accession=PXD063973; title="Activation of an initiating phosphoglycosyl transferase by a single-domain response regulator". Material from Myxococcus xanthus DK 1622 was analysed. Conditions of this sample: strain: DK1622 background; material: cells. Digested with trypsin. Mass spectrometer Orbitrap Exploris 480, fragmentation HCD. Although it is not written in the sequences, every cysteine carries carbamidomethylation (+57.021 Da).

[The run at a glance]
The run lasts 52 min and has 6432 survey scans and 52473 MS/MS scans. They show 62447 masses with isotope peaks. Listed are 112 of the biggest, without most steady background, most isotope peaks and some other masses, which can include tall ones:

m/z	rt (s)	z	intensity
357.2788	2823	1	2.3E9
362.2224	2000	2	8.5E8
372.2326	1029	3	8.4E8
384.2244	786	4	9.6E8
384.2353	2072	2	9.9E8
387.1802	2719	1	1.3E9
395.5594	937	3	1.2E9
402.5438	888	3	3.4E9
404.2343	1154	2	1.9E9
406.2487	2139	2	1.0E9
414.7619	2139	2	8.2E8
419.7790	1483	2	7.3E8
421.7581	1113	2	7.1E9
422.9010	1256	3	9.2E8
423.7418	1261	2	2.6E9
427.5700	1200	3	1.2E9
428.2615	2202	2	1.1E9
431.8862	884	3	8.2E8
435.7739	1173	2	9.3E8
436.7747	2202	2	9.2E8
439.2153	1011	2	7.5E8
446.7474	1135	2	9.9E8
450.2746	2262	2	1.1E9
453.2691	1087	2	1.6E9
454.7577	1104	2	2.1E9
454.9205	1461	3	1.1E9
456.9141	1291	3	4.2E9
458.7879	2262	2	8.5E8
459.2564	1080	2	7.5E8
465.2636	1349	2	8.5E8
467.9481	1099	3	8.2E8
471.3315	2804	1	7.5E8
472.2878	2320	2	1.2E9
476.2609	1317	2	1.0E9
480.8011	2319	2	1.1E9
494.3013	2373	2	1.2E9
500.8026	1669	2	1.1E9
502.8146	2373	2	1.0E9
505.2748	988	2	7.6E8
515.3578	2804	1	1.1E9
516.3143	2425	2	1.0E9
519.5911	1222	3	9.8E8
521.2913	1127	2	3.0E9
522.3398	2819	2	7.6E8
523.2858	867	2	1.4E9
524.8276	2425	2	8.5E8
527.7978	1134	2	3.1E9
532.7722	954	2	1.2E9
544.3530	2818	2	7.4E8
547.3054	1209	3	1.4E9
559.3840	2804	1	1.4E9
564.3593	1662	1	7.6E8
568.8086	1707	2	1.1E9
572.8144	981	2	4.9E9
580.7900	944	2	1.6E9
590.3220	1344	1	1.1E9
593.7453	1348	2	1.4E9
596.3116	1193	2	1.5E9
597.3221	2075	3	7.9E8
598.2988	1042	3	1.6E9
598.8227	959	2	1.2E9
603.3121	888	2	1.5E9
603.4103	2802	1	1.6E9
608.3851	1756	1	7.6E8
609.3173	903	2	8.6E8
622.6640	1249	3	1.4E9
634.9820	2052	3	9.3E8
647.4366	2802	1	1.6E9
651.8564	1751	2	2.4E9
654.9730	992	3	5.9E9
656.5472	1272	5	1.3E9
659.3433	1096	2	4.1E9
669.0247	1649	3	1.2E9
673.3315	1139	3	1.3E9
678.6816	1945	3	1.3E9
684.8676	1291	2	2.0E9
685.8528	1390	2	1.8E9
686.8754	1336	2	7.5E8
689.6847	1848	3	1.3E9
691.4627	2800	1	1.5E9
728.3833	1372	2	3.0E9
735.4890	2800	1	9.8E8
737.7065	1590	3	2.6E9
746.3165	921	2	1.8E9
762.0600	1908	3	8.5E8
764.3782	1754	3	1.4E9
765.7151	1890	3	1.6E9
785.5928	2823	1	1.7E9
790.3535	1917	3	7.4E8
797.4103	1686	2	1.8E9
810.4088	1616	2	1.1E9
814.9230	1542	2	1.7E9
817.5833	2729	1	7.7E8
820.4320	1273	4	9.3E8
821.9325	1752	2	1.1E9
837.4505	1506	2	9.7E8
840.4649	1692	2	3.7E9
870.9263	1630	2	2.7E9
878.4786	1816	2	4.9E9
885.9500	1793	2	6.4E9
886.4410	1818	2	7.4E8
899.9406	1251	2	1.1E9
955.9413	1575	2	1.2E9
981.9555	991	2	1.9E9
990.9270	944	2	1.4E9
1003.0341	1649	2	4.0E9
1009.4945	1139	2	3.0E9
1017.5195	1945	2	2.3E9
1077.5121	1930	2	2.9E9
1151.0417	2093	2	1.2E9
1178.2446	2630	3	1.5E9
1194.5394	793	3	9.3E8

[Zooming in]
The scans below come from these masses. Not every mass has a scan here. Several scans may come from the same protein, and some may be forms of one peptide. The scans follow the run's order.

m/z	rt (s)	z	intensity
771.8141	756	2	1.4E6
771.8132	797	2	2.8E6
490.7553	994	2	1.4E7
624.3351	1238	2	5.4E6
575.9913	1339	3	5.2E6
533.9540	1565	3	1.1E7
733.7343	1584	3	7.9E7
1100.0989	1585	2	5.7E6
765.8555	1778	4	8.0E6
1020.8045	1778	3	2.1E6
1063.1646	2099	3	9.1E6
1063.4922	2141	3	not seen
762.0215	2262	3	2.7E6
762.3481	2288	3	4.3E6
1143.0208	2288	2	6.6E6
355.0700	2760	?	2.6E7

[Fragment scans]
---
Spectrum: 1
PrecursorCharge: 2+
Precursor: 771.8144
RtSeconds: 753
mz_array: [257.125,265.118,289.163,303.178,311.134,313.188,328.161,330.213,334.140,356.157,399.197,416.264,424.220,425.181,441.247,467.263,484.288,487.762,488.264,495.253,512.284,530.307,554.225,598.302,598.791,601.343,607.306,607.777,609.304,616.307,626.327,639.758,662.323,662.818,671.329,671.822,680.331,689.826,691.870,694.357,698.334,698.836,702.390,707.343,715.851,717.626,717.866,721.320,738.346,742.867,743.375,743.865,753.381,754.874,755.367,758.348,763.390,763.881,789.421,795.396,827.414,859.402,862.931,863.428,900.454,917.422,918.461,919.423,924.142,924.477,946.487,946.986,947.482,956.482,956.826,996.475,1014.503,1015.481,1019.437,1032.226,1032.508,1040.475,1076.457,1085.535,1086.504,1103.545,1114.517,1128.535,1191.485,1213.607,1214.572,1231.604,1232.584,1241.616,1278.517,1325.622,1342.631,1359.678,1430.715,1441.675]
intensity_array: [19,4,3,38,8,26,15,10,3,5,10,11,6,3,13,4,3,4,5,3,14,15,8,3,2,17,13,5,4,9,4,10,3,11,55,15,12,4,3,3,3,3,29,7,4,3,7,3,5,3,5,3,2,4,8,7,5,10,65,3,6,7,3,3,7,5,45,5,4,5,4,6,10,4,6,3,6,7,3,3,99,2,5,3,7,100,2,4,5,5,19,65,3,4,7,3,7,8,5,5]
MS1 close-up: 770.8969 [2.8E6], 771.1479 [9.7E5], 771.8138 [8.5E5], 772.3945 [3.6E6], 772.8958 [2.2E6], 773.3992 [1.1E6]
Proposed peptide: YTSN(+0.98)GCTSSYVM(+15.99)R (80%); alternatively something else (20%)
From: Putative lipoprotein MlpA (mlpA, P38371), if the peptide is right
Annotation:
671.329: y(5)
639.758: y(11)^2
1278.517: y(11)
859.402: y(7)
758.348: y(6)
1191.485: y(10)
1076.457: y(9)
265.118: b(2)
1019.437: y(8)
694.357: y(6)-CH4SO
334.140: b(3)-H2O

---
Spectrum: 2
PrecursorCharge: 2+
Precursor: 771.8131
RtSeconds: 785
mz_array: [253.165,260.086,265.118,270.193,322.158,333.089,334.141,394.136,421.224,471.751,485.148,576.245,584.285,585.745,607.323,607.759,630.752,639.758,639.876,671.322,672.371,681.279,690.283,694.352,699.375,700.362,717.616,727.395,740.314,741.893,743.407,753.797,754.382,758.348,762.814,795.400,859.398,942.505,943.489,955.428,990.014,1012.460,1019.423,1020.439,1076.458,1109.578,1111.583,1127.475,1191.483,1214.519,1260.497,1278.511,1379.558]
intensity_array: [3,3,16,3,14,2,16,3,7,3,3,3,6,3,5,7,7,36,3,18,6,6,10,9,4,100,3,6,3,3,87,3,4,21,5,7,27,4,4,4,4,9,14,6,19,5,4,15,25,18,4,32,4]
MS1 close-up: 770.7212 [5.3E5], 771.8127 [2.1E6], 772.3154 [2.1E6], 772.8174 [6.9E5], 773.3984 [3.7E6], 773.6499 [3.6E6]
Proposed peptide: YTSN(+0.98)GCTSSYVM(+15.99)R (99%)
From: Putative lipoprotein MlpA (mlpA, P38371)
Annotation:
639.758: y(11)^2
1278.511: y(11)
859.398: y(7)
1191.483: y(10)
758.348: y(6)
1076.458: y(9)
1214.519: y(11)-CH4SO
671.322: y(5)
265.118: b(2)
334.141: b(3)-H2O
1127.475: y(10)-CH4SO
1019.423: y(8)
322.158: y(2)
690.283: y(12)^2
694.352: y(6)-CH4SO
607.759: y(11)-CH4SO^2
630.752: y(11)-H2O^2
795.400: y(7)-CH4SO
421.224: y(3)
584.285: y(4)
681.279: y(12)-H2O^2
607.323: y(5)-CH4SO
762.814: parent-H2O^2
1379.558: y(12)
1260.497: y(11)-H2O
955.428: y(8)-CH4SO
260.086: SN(+0.98)G internal
333.089: N(+0.98)GC internal

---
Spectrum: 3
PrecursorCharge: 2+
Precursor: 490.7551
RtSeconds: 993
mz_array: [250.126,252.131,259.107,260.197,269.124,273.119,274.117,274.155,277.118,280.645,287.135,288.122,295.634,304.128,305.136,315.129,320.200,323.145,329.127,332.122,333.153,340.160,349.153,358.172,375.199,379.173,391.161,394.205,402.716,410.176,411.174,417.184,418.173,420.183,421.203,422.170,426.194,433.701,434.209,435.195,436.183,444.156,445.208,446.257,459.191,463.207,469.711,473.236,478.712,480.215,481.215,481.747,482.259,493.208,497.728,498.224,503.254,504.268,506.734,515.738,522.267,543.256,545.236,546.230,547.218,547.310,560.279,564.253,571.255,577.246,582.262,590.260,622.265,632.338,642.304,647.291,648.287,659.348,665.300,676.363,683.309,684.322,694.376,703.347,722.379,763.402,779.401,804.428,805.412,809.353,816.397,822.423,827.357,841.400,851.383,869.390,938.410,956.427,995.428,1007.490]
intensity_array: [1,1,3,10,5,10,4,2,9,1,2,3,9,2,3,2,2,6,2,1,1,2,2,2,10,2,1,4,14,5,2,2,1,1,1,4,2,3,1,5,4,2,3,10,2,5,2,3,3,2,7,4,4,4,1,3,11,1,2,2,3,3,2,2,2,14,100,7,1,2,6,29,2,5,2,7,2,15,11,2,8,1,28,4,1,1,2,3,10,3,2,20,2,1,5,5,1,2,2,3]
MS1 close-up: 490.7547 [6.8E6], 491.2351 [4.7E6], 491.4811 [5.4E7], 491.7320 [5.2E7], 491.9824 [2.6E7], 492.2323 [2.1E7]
Proposed peptide: GTQFTGELK (99%)
From: Putative lipoprotein MlpA (mlpA, P38371)
Annotation:
694.376: y(6)
822.423: y(7)
547.310: y(5)
402.716: y(7)-H2O^2
805.412: y(7)-NH3
446.257: y(4)
260.197: y(2)
269.124: b(3)-H2O
481.747: parent-H2O^2
804.428: y(7)-H2O
417.184: b(4)-NH3
287.135: b(3)
676.363: y(6)-H2O
816.397: b(8)-H2O
274.155: y(5)^2
434.209: b(4)

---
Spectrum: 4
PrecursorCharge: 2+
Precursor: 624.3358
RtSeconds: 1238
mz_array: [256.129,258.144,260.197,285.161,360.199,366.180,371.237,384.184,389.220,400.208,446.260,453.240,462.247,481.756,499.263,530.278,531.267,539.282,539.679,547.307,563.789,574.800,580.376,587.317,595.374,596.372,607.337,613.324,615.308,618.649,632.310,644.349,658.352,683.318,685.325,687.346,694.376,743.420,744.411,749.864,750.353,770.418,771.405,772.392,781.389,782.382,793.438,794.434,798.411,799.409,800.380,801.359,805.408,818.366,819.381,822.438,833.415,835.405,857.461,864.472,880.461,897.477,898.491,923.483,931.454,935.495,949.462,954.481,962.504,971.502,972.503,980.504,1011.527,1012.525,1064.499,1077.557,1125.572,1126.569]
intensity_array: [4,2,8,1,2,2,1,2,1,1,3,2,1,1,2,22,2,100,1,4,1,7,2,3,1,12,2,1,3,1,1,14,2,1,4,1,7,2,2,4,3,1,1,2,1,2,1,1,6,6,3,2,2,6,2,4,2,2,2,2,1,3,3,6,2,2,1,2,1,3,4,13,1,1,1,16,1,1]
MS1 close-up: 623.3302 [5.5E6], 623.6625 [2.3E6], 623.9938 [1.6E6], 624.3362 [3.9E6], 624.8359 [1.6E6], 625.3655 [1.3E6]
Relative to scan 3, this peptide measures about 267.16 Da heavier. The peaks in common include scan 3's y(2), y(4), y(5), y(6) and y(7).
Proposed peptide: VAPGTQFTGELK (99%)
From: Putative lipoprotein MlpA (mlpA, P38371)
Annotation:
539.282: y(10)^2
530.278: y(5)-NH3
1077.557: y(10)
980.504: y(9)
260.197: y(2)
694.376: y(6)
574.800: y(11)^2
923.483: y(8)
547.307: y(5)
822.438: y(7)
256.129: PGT internal
446.260: y(4)
384.184: PGTQ internal
805.408: y(7)-NH3
453.240: y(8)-H2O^2
481.756: y(9)-H2O^2
462.247: y(8)^2

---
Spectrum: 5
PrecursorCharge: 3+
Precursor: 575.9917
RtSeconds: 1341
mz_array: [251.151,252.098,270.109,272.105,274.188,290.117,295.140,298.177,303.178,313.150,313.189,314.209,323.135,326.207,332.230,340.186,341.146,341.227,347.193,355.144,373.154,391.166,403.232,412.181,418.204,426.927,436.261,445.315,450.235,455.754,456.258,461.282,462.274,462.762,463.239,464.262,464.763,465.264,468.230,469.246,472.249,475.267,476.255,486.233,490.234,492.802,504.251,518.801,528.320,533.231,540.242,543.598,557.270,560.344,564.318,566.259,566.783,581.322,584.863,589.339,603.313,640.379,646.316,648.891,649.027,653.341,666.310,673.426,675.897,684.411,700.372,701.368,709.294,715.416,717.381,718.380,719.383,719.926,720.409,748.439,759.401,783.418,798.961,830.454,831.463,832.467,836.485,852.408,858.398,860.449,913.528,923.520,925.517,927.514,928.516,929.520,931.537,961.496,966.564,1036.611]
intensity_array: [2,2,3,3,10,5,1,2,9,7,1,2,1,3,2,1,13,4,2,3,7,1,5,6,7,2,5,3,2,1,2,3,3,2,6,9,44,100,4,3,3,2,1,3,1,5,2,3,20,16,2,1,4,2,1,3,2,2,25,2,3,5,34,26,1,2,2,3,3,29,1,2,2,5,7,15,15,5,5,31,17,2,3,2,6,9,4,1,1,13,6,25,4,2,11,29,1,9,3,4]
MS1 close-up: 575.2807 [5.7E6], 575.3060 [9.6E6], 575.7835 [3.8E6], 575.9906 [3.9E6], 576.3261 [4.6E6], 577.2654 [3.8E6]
Proposed peptide: ETGAAQLALRPATLASR (99%)
From: Putative lipoprotein MlpA (mlpA, P38371)
Annotation:
748.439: y(15)^2
684.411: y(13)^2
648.891: y(12)^2
584.863: y(11)^2
528.320: y(10)^2
341.146: b(4)-H2O
412.181: b(5)-H2O
492.802: y(9)^2
715.416: y(7)
436.261: y(8)^2
719.926: y(14)^2
640.379: y(12)-NH3^2
798.961: y(16)^2
675.897: y(13)-NH3^2
270.109: b(3)-H2O
581.322: b(12)-H2O^2
540.242: b(6)-H2O
313.189: AQL internal

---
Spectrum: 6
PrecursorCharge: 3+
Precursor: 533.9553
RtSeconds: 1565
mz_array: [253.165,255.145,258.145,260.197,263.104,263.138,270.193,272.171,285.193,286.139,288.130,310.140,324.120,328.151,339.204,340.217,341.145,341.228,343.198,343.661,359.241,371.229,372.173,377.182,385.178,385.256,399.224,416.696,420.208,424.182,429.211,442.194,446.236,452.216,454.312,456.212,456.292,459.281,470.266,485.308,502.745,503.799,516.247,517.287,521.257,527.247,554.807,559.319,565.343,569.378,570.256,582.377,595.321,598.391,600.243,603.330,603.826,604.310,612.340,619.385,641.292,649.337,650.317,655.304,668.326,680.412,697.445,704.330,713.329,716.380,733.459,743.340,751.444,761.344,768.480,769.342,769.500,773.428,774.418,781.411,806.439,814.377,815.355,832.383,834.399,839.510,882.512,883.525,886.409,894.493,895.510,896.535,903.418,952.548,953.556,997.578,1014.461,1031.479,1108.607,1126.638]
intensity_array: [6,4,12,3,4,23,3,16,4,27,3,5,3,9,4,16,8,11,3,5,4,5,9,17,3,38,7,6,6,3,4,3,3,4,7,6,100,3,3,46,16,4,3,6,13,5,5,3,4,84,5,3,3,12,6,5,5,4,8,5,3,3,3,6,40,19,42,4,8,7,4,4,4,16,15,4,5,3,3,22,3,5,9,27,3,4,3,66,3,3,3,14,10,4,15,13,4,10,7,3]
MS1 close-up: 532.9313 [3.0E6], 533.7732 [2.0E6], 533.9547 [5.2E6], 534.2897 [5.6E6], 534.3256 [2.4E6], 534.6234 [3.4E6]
Proposed peptide: YVNPETGAAQLALRP (99%)
From: Putative lipoprotein MlpA (mlpA, P38371)
Annotation:
456.292: y(4)
569.378: y(5)
385.256: y(3)
832.383: b(8)
263.138: b(2)
680.412: y(6)-NH3
377.182: b(3)
761.344: b(7)
272.171: y(2)
768.480: y(7)
896.535: y(9)
997.578: y(10)
341.228: ALR internal
1031.479: b(10)
903.418: b(9)
815.355: b(8)-NH3
328.151: PET internal
612.340: y(12)^2
341.145: NPE internal
1108.607: y(11)-H2O
454.312: LALR internal
456.212: PETGA internal
603.826: y(12)-NH3^2
554.807: y(11)-H2O^2
310.140: PET-H2O internal
527.247: PETGAA internal
814.377: b(8)-H2O
603.330: y(12)-H2O^2
839.510: y(8)
285.193: y(5)^2
751.444: y(7)-NH3
743.340: b(7)-H2O
255.145: y(2)-NH3
704.330: b(6)
1014.461: b(10)-NH3
270.193: LR internal
442.194: NPET internal

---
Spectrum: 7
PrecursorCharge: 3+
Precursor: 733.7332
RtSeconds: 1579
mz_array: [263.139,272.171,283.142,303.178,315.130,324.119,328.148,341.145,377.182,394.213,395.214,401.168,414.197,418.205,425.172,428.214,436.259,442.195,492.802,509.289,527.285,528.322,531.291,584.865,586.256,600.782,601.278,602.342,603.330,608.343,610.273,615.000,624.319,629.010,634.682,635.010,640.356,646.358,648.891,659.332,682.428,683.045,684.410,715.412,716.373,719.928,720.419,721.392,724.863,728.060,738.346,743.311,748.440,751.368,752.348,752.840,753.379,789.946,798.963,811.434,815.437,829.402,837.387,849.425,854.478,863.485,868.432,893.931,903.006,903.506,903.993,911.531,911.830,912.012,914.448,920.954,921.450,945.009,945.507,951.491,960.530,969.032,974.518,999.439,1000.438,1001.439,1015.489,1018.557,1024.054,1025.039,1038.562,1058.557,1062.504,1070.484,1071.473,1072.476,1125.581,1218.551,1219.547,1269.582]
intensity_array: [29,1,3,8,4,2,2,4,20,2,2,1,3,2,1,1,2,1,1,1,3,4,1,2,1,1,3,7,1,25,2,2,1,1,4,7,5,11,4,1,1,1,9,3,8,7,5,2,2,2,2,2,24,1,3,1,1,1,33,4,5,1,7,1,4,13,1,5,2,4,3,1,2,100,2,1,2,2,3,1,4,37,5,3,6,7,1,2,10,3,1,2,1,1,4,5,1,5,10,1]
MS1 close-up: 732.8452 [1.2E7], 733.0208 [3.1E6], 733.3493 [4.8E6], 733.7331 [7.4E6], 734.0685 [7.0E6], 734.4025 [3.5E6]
Compared with scan 5, the neutral mass is about 473.22 Da heavier. The peaks in common include scan 5's y(9)^2, y(10)^2, y(11)^2, y(12)^2, y(13)^2, y(14)^2, y(15)^2 and y(16)^2.
Proposed peptide: YVNPETGAAQLALRPATLASR (99%)
From: Putative lipoprotein MlpA (mlpA, P38371)
Annotation:
912.012: y(18)^2
969.032: y(19)^2
798.963: y(16)^2
263.139: b(2)
608.343: y(18)^3
748.440: y(15)^2
377.182: b(3)
863.485: y(17)^2
646.358: y(19)^3
684.410: y(13)^2
719.928: y(14)^2
903.506: y(18)-NH3^2
854.478: y(8)-NH3
341.145: NPE internal
960.530: b(19)-H2O^2
528.322: y(10)^2
648.891: y(12)^2
715.412: y(7)
584.865: y(11)^2
728.060: parent-NH3^3
328.148: PET internal
903.006: y(18)-H2O^2
436.259: y(8)^2
442.195: NPET internal
492.802: y(9)^2
586.256: b(5)-NH3

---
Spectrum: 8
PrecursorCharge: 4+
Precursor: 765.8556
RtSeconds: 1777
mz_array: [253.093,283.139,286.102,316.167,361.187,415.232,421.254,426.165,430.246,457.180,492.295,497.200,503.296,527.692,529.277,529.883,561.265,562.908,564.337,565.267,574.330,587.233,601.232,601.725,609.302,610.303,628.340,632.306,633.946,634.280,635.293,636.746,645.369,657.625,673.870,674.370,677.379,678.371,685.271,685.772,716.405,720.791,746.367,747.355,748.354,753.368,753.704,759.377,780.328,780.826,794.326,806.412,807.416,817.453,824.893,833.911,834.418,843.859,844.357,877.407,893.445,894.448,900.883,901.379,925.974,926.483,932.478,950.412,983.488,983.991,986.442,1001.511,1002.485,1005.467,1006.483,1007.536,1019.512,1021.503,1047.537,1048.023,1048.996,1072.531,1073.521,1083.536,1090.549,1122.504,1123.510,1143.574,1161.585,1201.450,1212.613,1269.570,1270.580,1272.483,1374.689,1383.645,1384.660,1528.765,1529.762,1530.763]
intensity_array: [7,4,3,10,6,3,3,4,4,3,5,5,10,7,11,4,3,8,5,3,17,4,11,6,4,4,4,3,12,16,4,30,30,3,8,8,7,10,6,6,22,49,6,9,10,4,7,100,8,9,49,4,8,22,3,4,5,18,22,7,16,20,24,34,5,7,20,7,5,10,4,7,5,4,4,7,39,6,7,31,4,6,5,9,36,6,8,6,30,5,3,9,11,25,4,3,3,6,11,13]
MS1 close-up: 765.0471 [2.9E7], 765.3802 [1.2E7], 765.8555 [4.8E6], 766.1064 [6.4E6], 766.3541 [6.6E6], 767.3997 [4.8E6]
Proposed peptide: DHGFCHANDFAPAFVNVAASDTAAANTIR (99%)
From: Putative lipoprotein MlpA (mlpA, P38371)
Annotation:
794.326: b(14)^2
720.791: b(13)^2
1019.512: y(10)
1090.549: y(11)
901.379: b(16)^2 isotope
636.746: b(11)^2
1161.585: y(12)
645.369: y(6)
1272.483: b(11)
900.883: b(16)^2
844.357: b(15)^2 isotope
716.405: y(7)
817.453: y(8)
932.478: y(9)
843.859: b(15)^2
574.330: y(5)
634.280: b(17)^3 isotope
633.946: b(17)^3
529.277: PAFVN internal
601.232: b(10)^2
503.296: y(4)
316.167: FAP internal
562.908: b(15)^3
950.412: b(17)^2
527.692: b(9)^2
253.093: b(2)
685.772: b(12)^2 isotope
685.271: b(12)^2
1143.574: y(12)-H2O
1072.531: y(11)-H2O
361.187: FVN internal
1073.521: y(11)-NH3
1201.450: b(10)
1002.485: y(10)-NH3
529.883: b(14)^3
628.340: y(6)-NH3
1374.689: y(14)
415.232: PAFV internal
657.625: b(18)^3
457.180: b(4)
Another precursor seems to contribute: QAGADAIHPGYGFLSENAAFVR (3+), giving y(3) 421.254, y(4) 492.295, y(7) 806.412, y(8) 893.445

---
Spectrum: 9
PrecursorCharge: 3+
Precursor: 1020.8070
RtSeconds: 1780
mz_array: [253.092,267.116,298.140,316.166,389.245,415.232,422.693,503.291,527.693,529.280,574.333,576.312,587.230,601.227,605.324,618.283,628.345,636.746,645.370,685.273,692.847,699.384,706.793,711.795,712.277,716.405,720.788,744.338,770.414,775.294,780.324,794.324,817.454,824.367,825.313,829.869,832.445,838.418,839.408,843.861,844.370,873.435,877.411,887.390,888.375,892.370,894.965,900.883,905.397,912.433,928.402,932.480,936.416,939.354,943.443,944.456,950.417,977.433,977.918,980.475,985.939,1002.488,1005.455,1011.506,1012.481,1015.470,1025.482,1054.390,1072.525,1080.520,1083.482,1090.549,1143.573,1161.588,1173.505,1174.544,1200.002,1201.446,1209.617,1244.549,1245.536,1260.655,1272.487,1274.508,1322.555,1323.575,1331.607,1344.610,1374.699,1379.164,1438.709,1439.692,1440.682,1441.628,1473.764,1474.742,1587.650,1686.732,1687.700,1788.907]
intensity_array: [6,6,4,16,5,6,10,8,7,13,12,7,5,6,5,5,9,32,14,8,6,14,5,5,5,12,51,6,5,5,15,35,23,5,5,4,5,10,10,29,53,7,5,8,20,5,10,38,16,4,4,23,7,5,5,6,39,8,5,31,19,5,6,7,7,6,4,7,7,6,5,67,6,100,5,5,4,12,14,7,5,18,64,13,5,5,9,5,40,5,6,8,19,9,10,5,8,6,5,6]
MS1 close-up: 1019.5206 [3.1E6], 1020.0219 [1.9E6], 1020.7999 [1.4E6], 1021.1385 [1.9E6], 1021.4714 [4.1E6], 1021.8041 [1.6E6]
The same neutral mass as scan 8, in a different charge state and at about the same time. The peaks in common include that scan's y(5), y(6), y(7), y(8), y(9), y(11), y(12) and y(14).
Proposed peptide: DHGFCHANDFAPAFVNVAASDTAAANTIR (99%)
From: Putative lipoprotein MlpA (mlpA, P38371)
Annotation:
1161.588: y(12)
1090.549: y(11)
1272.487: b(11)
844.370: b(15)^2 isotope
720.788: b(13)^2
1374.699: y(14)
950.417: b(17)^2
900.883: b(16)^2
794.324: b(14)^2
636.746: b(11)^2
843.861: b(15)^2
817.454: y(8)
932.480: y(9)
985.939: b(18)^2
1260.655: y(13)
316.166: FAP internal
645.370: y(6)
699.384: y(7)-NH3
529.280: PAFVN internal
1201.446: b(10)
716.405: y(7)
574.333: y(5)
1473.764: y(15)
894.965: y(18)^2
628.345: y(6)-NH3
503.291: y(4)
977.433: b(18)-NH3^2
685.273: b(12)^2
1587.650: b(14)
1054.390: b(9)
527.693: b(9)^2
1072.525: y(11)-H2O
601.227: b(10)^2
415.232: PAFV internal
1686.732: b(15)
253.092: b(2)
1788.907: y(18)
1143.573: y(12)-H2O
892.370: b(16)-NH3^2
711.795: b(13)-H2O^2
825.313: b(7)
712.277: b(13)-NH3^2
1002.488: y(10)-NH3
939.354: b(8)
1200.002: b(23)-NH3^2

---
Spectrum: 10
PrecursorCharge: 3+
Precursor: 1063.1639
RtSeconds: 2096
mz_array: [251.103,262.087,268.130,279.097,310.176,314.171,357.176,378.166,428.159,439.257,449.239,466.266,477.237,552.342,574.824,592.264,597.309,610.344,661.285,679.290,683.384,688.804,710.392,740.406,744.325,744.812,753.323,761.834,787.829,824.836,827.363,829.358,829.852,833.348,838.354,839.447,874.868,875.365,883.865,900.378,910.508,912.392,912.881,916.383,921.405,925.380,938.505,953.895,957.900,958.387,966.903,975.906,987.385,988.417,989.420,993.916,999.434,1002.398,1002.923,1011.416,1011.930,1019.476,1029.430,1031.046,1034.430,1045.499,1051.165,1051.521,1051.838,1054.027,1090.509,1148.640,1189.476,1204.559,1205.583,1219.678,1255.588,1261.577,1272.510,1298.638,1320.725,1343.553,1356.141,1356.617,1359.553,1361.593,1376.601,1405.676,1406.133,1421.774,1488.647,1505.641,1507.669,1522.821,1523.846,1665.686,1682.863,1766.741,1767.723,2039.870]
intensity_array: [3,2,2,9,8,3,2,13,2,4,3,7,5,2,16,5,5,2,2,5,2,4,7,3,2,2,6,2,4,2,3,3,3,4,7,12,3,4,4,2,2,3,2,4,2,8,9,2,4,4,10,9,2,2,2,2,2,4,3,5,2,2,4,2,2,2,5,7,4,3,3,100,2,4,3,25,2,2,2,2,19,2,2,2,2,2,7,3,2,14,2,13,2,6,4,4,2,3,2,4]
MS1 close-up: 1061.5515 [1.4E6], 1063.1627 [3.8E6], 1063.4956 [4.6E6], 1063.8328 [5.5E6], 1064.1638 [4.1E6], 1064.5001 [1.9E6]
Proposed peptide: YDVVDSPKDANGDECTTTAPLVELMGVYK (99%)
From: Putative lipoprotein MlpA (mlpA, P38371)
Annotation:
1148.640: y(10)
1219.678: y(11)
1320.725: y(12)
574.824: y(10)^2
1421.774: y(13)
1505.641: b(14)
378.166: b(3)
839.447: y(7)
279.097: b(2)
975.906: b(18)-H2O^2
938.505: y(8)
925.380: b(17)-H2O^2
310.176: y(2)
466.266: y(4)
710.392: y(6)
1376.601: b(13)
753.323: b(14)^2
1522.821: y(14)
597.309: y(5)
592.264: b(5)
477.237: b(4)
1011.416: b(19)-H2O^2
679.290: b(6)
2039.870: b(19)
1204.559: b(11)
688.804: b(13)^2
883.865: b(16)^2
1665.686: b(15)
439.257: PLVE internal
875.365: b(16)-NH3^2
833.348: b(15)^2
1766.741: b(16)
1405.676: y(26)^2
449.239: y(4)-NH3
1090.509: b(10)
874.868: b(16)-H2O^2
251.103: a(2)
314.171: DVV internal
1261.577: b(12)
552.342: PLVEL internal
1019.476: b(9)
1011.930: b(19)-NH3^2
683.384: PLVELM internal
824.836: b(15)-NH3^2
1356.141: y(25)^2
1682.863: y(15)
610.344: y(11)^2
744.812: b(14)-NH3^2
262.087: CT internal
661.285: b(6)-H2O
1298.638: y(24)^2
744.325: b(14)-H2O^2

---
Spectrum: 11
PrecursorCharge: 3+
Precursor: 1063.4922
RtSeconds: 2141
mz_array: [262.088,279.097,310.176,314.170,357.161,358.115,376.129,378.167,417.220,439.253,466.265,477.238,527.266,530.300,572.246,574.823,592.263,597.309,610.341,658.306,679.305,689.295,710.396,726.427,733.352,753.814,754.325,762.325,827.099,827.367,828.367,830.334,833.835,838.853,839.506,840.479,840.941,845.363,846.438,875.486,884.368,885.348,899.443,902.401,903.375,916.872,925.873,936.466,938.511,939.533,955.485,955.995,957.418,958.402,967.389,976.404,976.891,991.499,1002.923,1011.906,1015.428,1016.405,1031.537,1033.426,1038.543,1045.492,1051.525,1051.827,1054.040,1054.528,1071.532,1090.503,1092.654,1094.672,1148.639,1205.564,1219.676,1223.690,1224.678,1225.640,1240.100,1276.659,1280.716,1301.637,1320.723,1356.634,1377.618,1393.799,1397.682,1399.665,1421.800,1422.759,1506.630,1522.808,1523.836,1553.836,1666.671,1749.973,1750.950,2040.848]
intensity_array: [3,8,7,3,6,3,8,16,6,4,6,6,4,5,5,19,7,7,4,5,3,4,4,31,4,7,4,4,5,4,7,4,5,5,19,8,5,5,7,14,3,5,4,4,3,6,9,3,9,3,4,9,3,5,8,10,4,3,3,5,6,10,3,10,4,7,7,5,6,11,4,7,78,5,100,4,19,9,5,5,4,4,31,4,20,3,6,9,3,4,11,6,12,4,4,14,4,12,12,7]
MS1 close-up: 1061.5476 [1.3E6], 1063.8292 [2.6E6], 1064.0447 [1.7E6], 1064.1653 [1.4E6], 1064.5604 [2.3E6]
Compared with scan 10, the neutral mass is about 0.98 Da heavier. The peaks in common include that scan's y(6), y(8), y(10), y(10)^2, y(11), y(11)^2, y(12) and y(14). Moved by the same mass, divided by the ion's charge: that scan's b(13)^2 to 689.295, b(14) to 1506.630, b(14)^2 to 753.814, b(15) to 1666.671, b(15)^2 to 833.835.
Proposed peptide: YDVVDSPKDAN(+0.98)GDECTTTAPLVELMGVYK (95%)
From: Putative lipoprotein MlpA (mlpA, P38371)
Annotation:
1148.639: y(10)
1320.723: y(12)
574.823: y(10)^2
1219.676: y(11)
378.167: b(3)
1506.630: b(14)
976.404: b(18)-H2O^2
925.873: b(17)-H2O^2
938.511: y(8)
279.097: b(2)
753.814: b(14)^2
1090.503: b(10)
597.309: y(5)
592.263: b(5)
310.176: y(2)
2040.848: b(19)
466.265: y(4)
477.238: b(4)
833.835: b(15)^2
1011.906: b(19)-H2O^2
1666.671: b(15)
710.396: y(6)
610.341: y(11)^2
1522.808: y(14)
439.253: PLVE internal
689.295: b(13)^2
976.891: b(18)-NH3^2
679.305: b(6)
1356.634: y(25)^2
884.368: b(16)^2
314.170: DVV internal

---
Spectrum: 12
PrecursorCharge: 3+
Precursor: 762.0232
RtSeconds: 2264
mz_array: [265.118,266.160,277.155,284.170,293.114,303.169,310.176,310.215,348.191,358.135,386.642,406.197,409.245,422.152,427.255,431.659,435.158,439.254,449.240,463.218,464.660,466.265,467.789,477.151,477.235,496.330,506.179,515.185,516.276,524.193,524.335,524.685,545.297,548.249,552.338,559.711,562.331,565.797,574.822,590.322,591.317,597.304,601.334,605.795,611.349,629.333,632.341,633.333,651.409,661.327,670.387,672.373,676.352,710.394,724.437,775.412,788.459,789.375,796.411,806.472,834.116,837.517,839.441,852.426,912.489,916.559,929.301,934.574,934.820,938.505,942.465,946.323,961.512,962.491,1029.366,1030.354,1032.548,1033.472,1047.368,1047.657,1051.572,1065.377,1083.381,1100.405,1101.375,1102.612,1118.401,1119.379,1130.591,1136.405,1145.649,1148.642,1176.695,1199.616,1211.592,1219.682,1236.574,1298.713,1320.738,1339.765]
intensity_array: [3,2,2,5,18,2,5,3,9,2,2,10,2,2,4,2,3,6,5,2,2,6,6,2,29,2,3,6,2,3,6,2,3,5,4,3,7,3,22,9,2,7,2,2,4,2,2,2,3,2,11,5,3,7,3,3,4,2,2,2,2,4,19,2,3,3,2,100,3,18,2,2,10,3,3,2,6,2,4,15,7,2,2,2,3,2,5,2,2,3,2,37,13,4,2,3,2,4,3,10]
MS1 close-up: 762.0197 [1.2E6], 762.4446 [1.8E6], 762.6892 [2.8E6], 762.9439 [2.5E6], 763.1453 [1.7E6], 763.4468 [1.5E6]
Relative to scan 10, the neutral mass is about 903.42 Da lighter. The peaks in common include that scan's y(5), y(6), y(7), y(8), y(10), y(10)^2, y(11) and y(12).
Proposed peptide: DANGDECTTTAPLVELMGVYK (99%)
From: Putative lipoprotein MlpA (mlpA, P38371)
Annotation:
1148.642: y(10)
574.822: y(10)^2
839.441: y(7)
938.505: y(8)
1051.572: y(9)
710.394: y(6)
597.304: y(5)
466.265: y(4)
439.254: PLVE internal
449.240: y(4)-NH3
310.176: y(2)
1118.401: b(11)-H2O
552.338: PLVEL internal
1047.368: b(10)-H2O
1136.405: b(11)
1219.682: y(11)
310.215: PLV internal
1320.738: y(12)
1065.377: b(10)
1119.379: b(11)-NH3
601.334: y(11)-H2O^2
946.323: b(9)-H2O
409.245: y(3)
358.135: b(4)
Another precursor seems to contribute: ALYELPLLDLVHK (2+), giving y(2) 284.170, b(3) 348.191, b(4) 477.235, b(5) 590.322, y(5) 611.349, y(6) 724.437, y(7) 837.517, y(8) 934.574, y(9) 1047.657, y(10) 1176.695, y(11) 1339.765

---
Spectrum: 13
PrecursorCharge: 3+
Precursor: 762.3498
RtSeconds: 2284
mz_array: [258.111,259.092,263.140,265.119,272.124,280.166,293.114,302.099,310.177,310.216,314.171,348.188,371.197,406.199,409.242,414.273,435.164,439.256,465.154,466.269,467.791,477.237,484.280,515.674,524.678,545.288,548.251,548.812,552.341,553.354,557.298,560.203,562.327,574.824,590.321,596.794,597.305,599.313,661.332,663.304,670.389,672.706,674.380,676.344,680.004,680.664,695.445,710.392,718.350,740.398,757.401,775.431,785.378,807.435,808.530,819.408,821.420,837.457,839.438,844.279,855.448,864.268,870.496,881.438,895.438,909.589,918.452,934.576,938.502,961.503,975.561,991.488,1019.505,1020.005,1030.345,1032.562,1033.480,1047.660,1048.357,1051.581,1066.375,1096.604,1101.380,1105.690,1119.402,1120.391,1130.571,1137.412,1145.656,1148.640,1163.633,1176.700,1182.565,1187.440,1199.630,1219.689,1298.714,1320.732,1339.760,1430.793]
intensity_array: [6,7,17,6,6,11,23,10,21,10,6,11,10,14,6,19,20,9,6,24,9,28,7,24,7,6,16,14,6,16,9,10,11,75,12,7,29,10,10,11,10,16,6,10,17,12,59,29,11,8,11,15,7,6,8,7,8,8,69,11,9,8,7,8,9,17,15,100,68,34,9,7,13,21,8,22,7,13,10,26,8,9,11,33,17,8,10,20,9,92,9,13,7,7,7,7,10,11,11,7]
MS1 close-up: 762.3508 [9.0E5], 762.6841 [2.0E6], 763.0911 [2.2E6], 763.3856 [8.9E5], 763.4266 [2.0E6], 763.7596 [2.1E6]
Relative to scan 12, this peptide measures about 0.98 Da heavier. The peaks in common include that scan's y(6), y(7), y(8), y(9), y(10), y(10)^2, y(11) and y(12). Moved by the same mass: that scan's b(10) to 1066.375.
Proposed peptide: DAN(+0.98)GDECTTTAPLVELMGVYK (95%)
From: Putative lipoprotein MlpA (mlpA, P38371)
Annotation:
1148.640: y(10)
574.824: y(10)^2
839.438: y(7)
938.502: y(8)
597.305: y(5)
710.392: y(6)
1051.581: y(9)
466.269: y(4)
310.177: y(2)
1137.412: b(11)
1119.402: b(11)-H2O
1320.732: y(12)
302.099: b(3)
1048.357: b(10)-H2O
439.256: PLVE internal
1120.391: b(11)-NH3
864.268: b(8)
821.420: y(7)-H2O
1066.375: b(10)
1219.689: y(11)
552.341: PLVEL internal
409.242: y(3)

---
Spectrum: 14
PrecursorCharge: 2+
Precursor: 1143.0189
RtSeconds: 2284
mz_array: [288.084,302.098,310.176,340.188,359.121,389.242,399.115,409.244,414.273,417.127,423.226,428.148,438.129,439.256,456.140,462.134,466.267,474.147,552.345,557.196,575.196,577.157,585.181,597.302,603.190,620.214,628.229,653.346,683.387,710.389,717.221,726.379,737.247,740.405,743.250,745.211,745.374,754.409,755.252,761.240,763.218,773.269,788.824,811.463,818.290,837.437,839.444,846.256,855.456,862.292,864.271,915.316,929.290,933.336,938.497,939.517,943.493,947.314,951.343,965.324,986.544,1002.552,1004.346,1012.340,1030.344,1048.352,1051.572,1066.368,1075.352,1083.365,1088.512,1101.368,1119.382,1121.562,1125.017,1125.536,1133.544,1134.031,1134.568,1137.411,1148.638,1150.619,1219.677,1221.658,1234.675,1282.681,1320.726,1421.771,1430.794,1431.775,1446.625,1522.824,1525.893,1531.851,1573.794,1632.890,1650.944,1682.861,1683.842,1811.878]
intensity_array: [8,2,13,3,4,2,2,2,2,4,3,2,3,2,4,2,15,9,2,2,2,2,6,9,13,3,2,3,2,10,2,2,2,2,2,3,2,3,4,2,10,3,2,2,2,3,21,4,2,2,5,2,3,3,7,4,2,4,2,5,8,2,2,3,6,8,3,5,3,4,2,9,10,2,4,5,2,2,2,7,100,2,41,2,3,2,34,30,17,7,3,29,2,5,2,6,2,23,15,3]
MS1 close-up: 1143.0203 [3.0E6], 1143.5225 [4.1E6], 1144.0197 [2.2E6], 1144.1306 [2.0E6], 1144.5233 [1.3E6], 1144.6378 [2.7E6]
The same neutral mass as scan 13, in a different charge state and at about the same time. The peaks in common include that scan's y(5), y(6), y(7), y(8), y(9), y(10), y(11) and y(12).
Proposed peptide: DAN(+0.98)GDECTTTAPLVELMGVYK (95%)
From: Putative lipoprotein MlpA (mlpA, P38371)
Annotation:
1148.638: y(10)
1219.677: y(11)
1320.726: y(12)
1421.771: y(13)
1522.824: y(14)
1682.861: y(15)
839.444: y(7)
466.267: y(4)
310.176: y(2)
603.190: b(6)
763.218: b(7)
1119.382: b(11)-H2O
710.389: y(6)
597.302: y(5)
474.147: b(5)
288.084: N(+0.98)GD internal
1048.352: b(10)-H2O
1137.411: b(11)
938.497: y(8)
585.181: b(6)-H2O
864.271: b(8)
1066.368: b(10)
965.324: b(9)
846.256: b(8)-H2O
456.140: b(5)-H2O
359.121: b(4)
947.314: b(9)-H2O
417.127: N(+0.98)GDE internal
1811.878: y(16)
1051.572: y(9)
745.211: b(7)-H2O
1446.625: b(14)
1134.031: parent-H2O^2
409.244: y(3)
302.098: b(3)
439.256: PLVE internal
575.196: a(6)

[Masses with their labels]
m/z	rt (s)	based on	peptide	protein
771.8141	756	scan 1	YTSN(+0.98)GCTSSYVM(+15.99)R (uncertain)	mlpA, if the peptide is right
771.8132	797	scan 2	YTSN(+0.98)GCTSSYVM(+15.99)R	mlpA
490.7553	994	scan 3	GTQFTGELK	mlpA
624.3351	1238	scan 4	VAPGTQFTGELK	mlpA
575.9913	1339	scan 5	ETGAAQLALRPATLASR	mlpA
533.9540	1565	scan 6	YVNPETGAAQLALRP	mlpA
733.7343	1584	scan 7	YVNPETGAAQLALRPATLASR	mlpA
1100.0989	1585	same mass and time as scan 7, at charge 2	YVNPETGAAQLALRPATLASR	mlpA
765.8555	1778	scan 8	DHGFCHANDFAPAFVNVAASDTAAANTIR	mlpA
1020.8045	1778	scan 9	DHGFCHANDFAPAFVNVAASDTAAANTIR	mlpA
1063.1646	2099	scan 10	YDVVDSPKDANGDECTTTAPLVELMGVYK	mlpA
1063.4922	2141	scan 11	YDVVDSPKDAN(+0.98)GDECTTTAPLVELMGVYK	mlpA
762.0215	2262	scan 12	DANGDECTTTAPLVELMGVYK	mlpA
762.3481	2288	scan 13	DAN(+0.98)GDECTTTAPLVELMGVYK	mlpA
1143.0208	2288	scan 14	DAN(+0.98)GDECTTTAPLVELMGVYK	mlpA
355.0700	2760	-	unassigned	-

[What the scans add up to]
- Scans 2, 3, 4, 5, 6, 7, 8, 9, 10, 11, 12, 13 and 14: 9 peptides of Putative lipoprotein MlpA (mlpA, P38371). These scans cover residues 43-92, 116-144 and 157-181 of its 236 residues. Scan 1 may belong here too.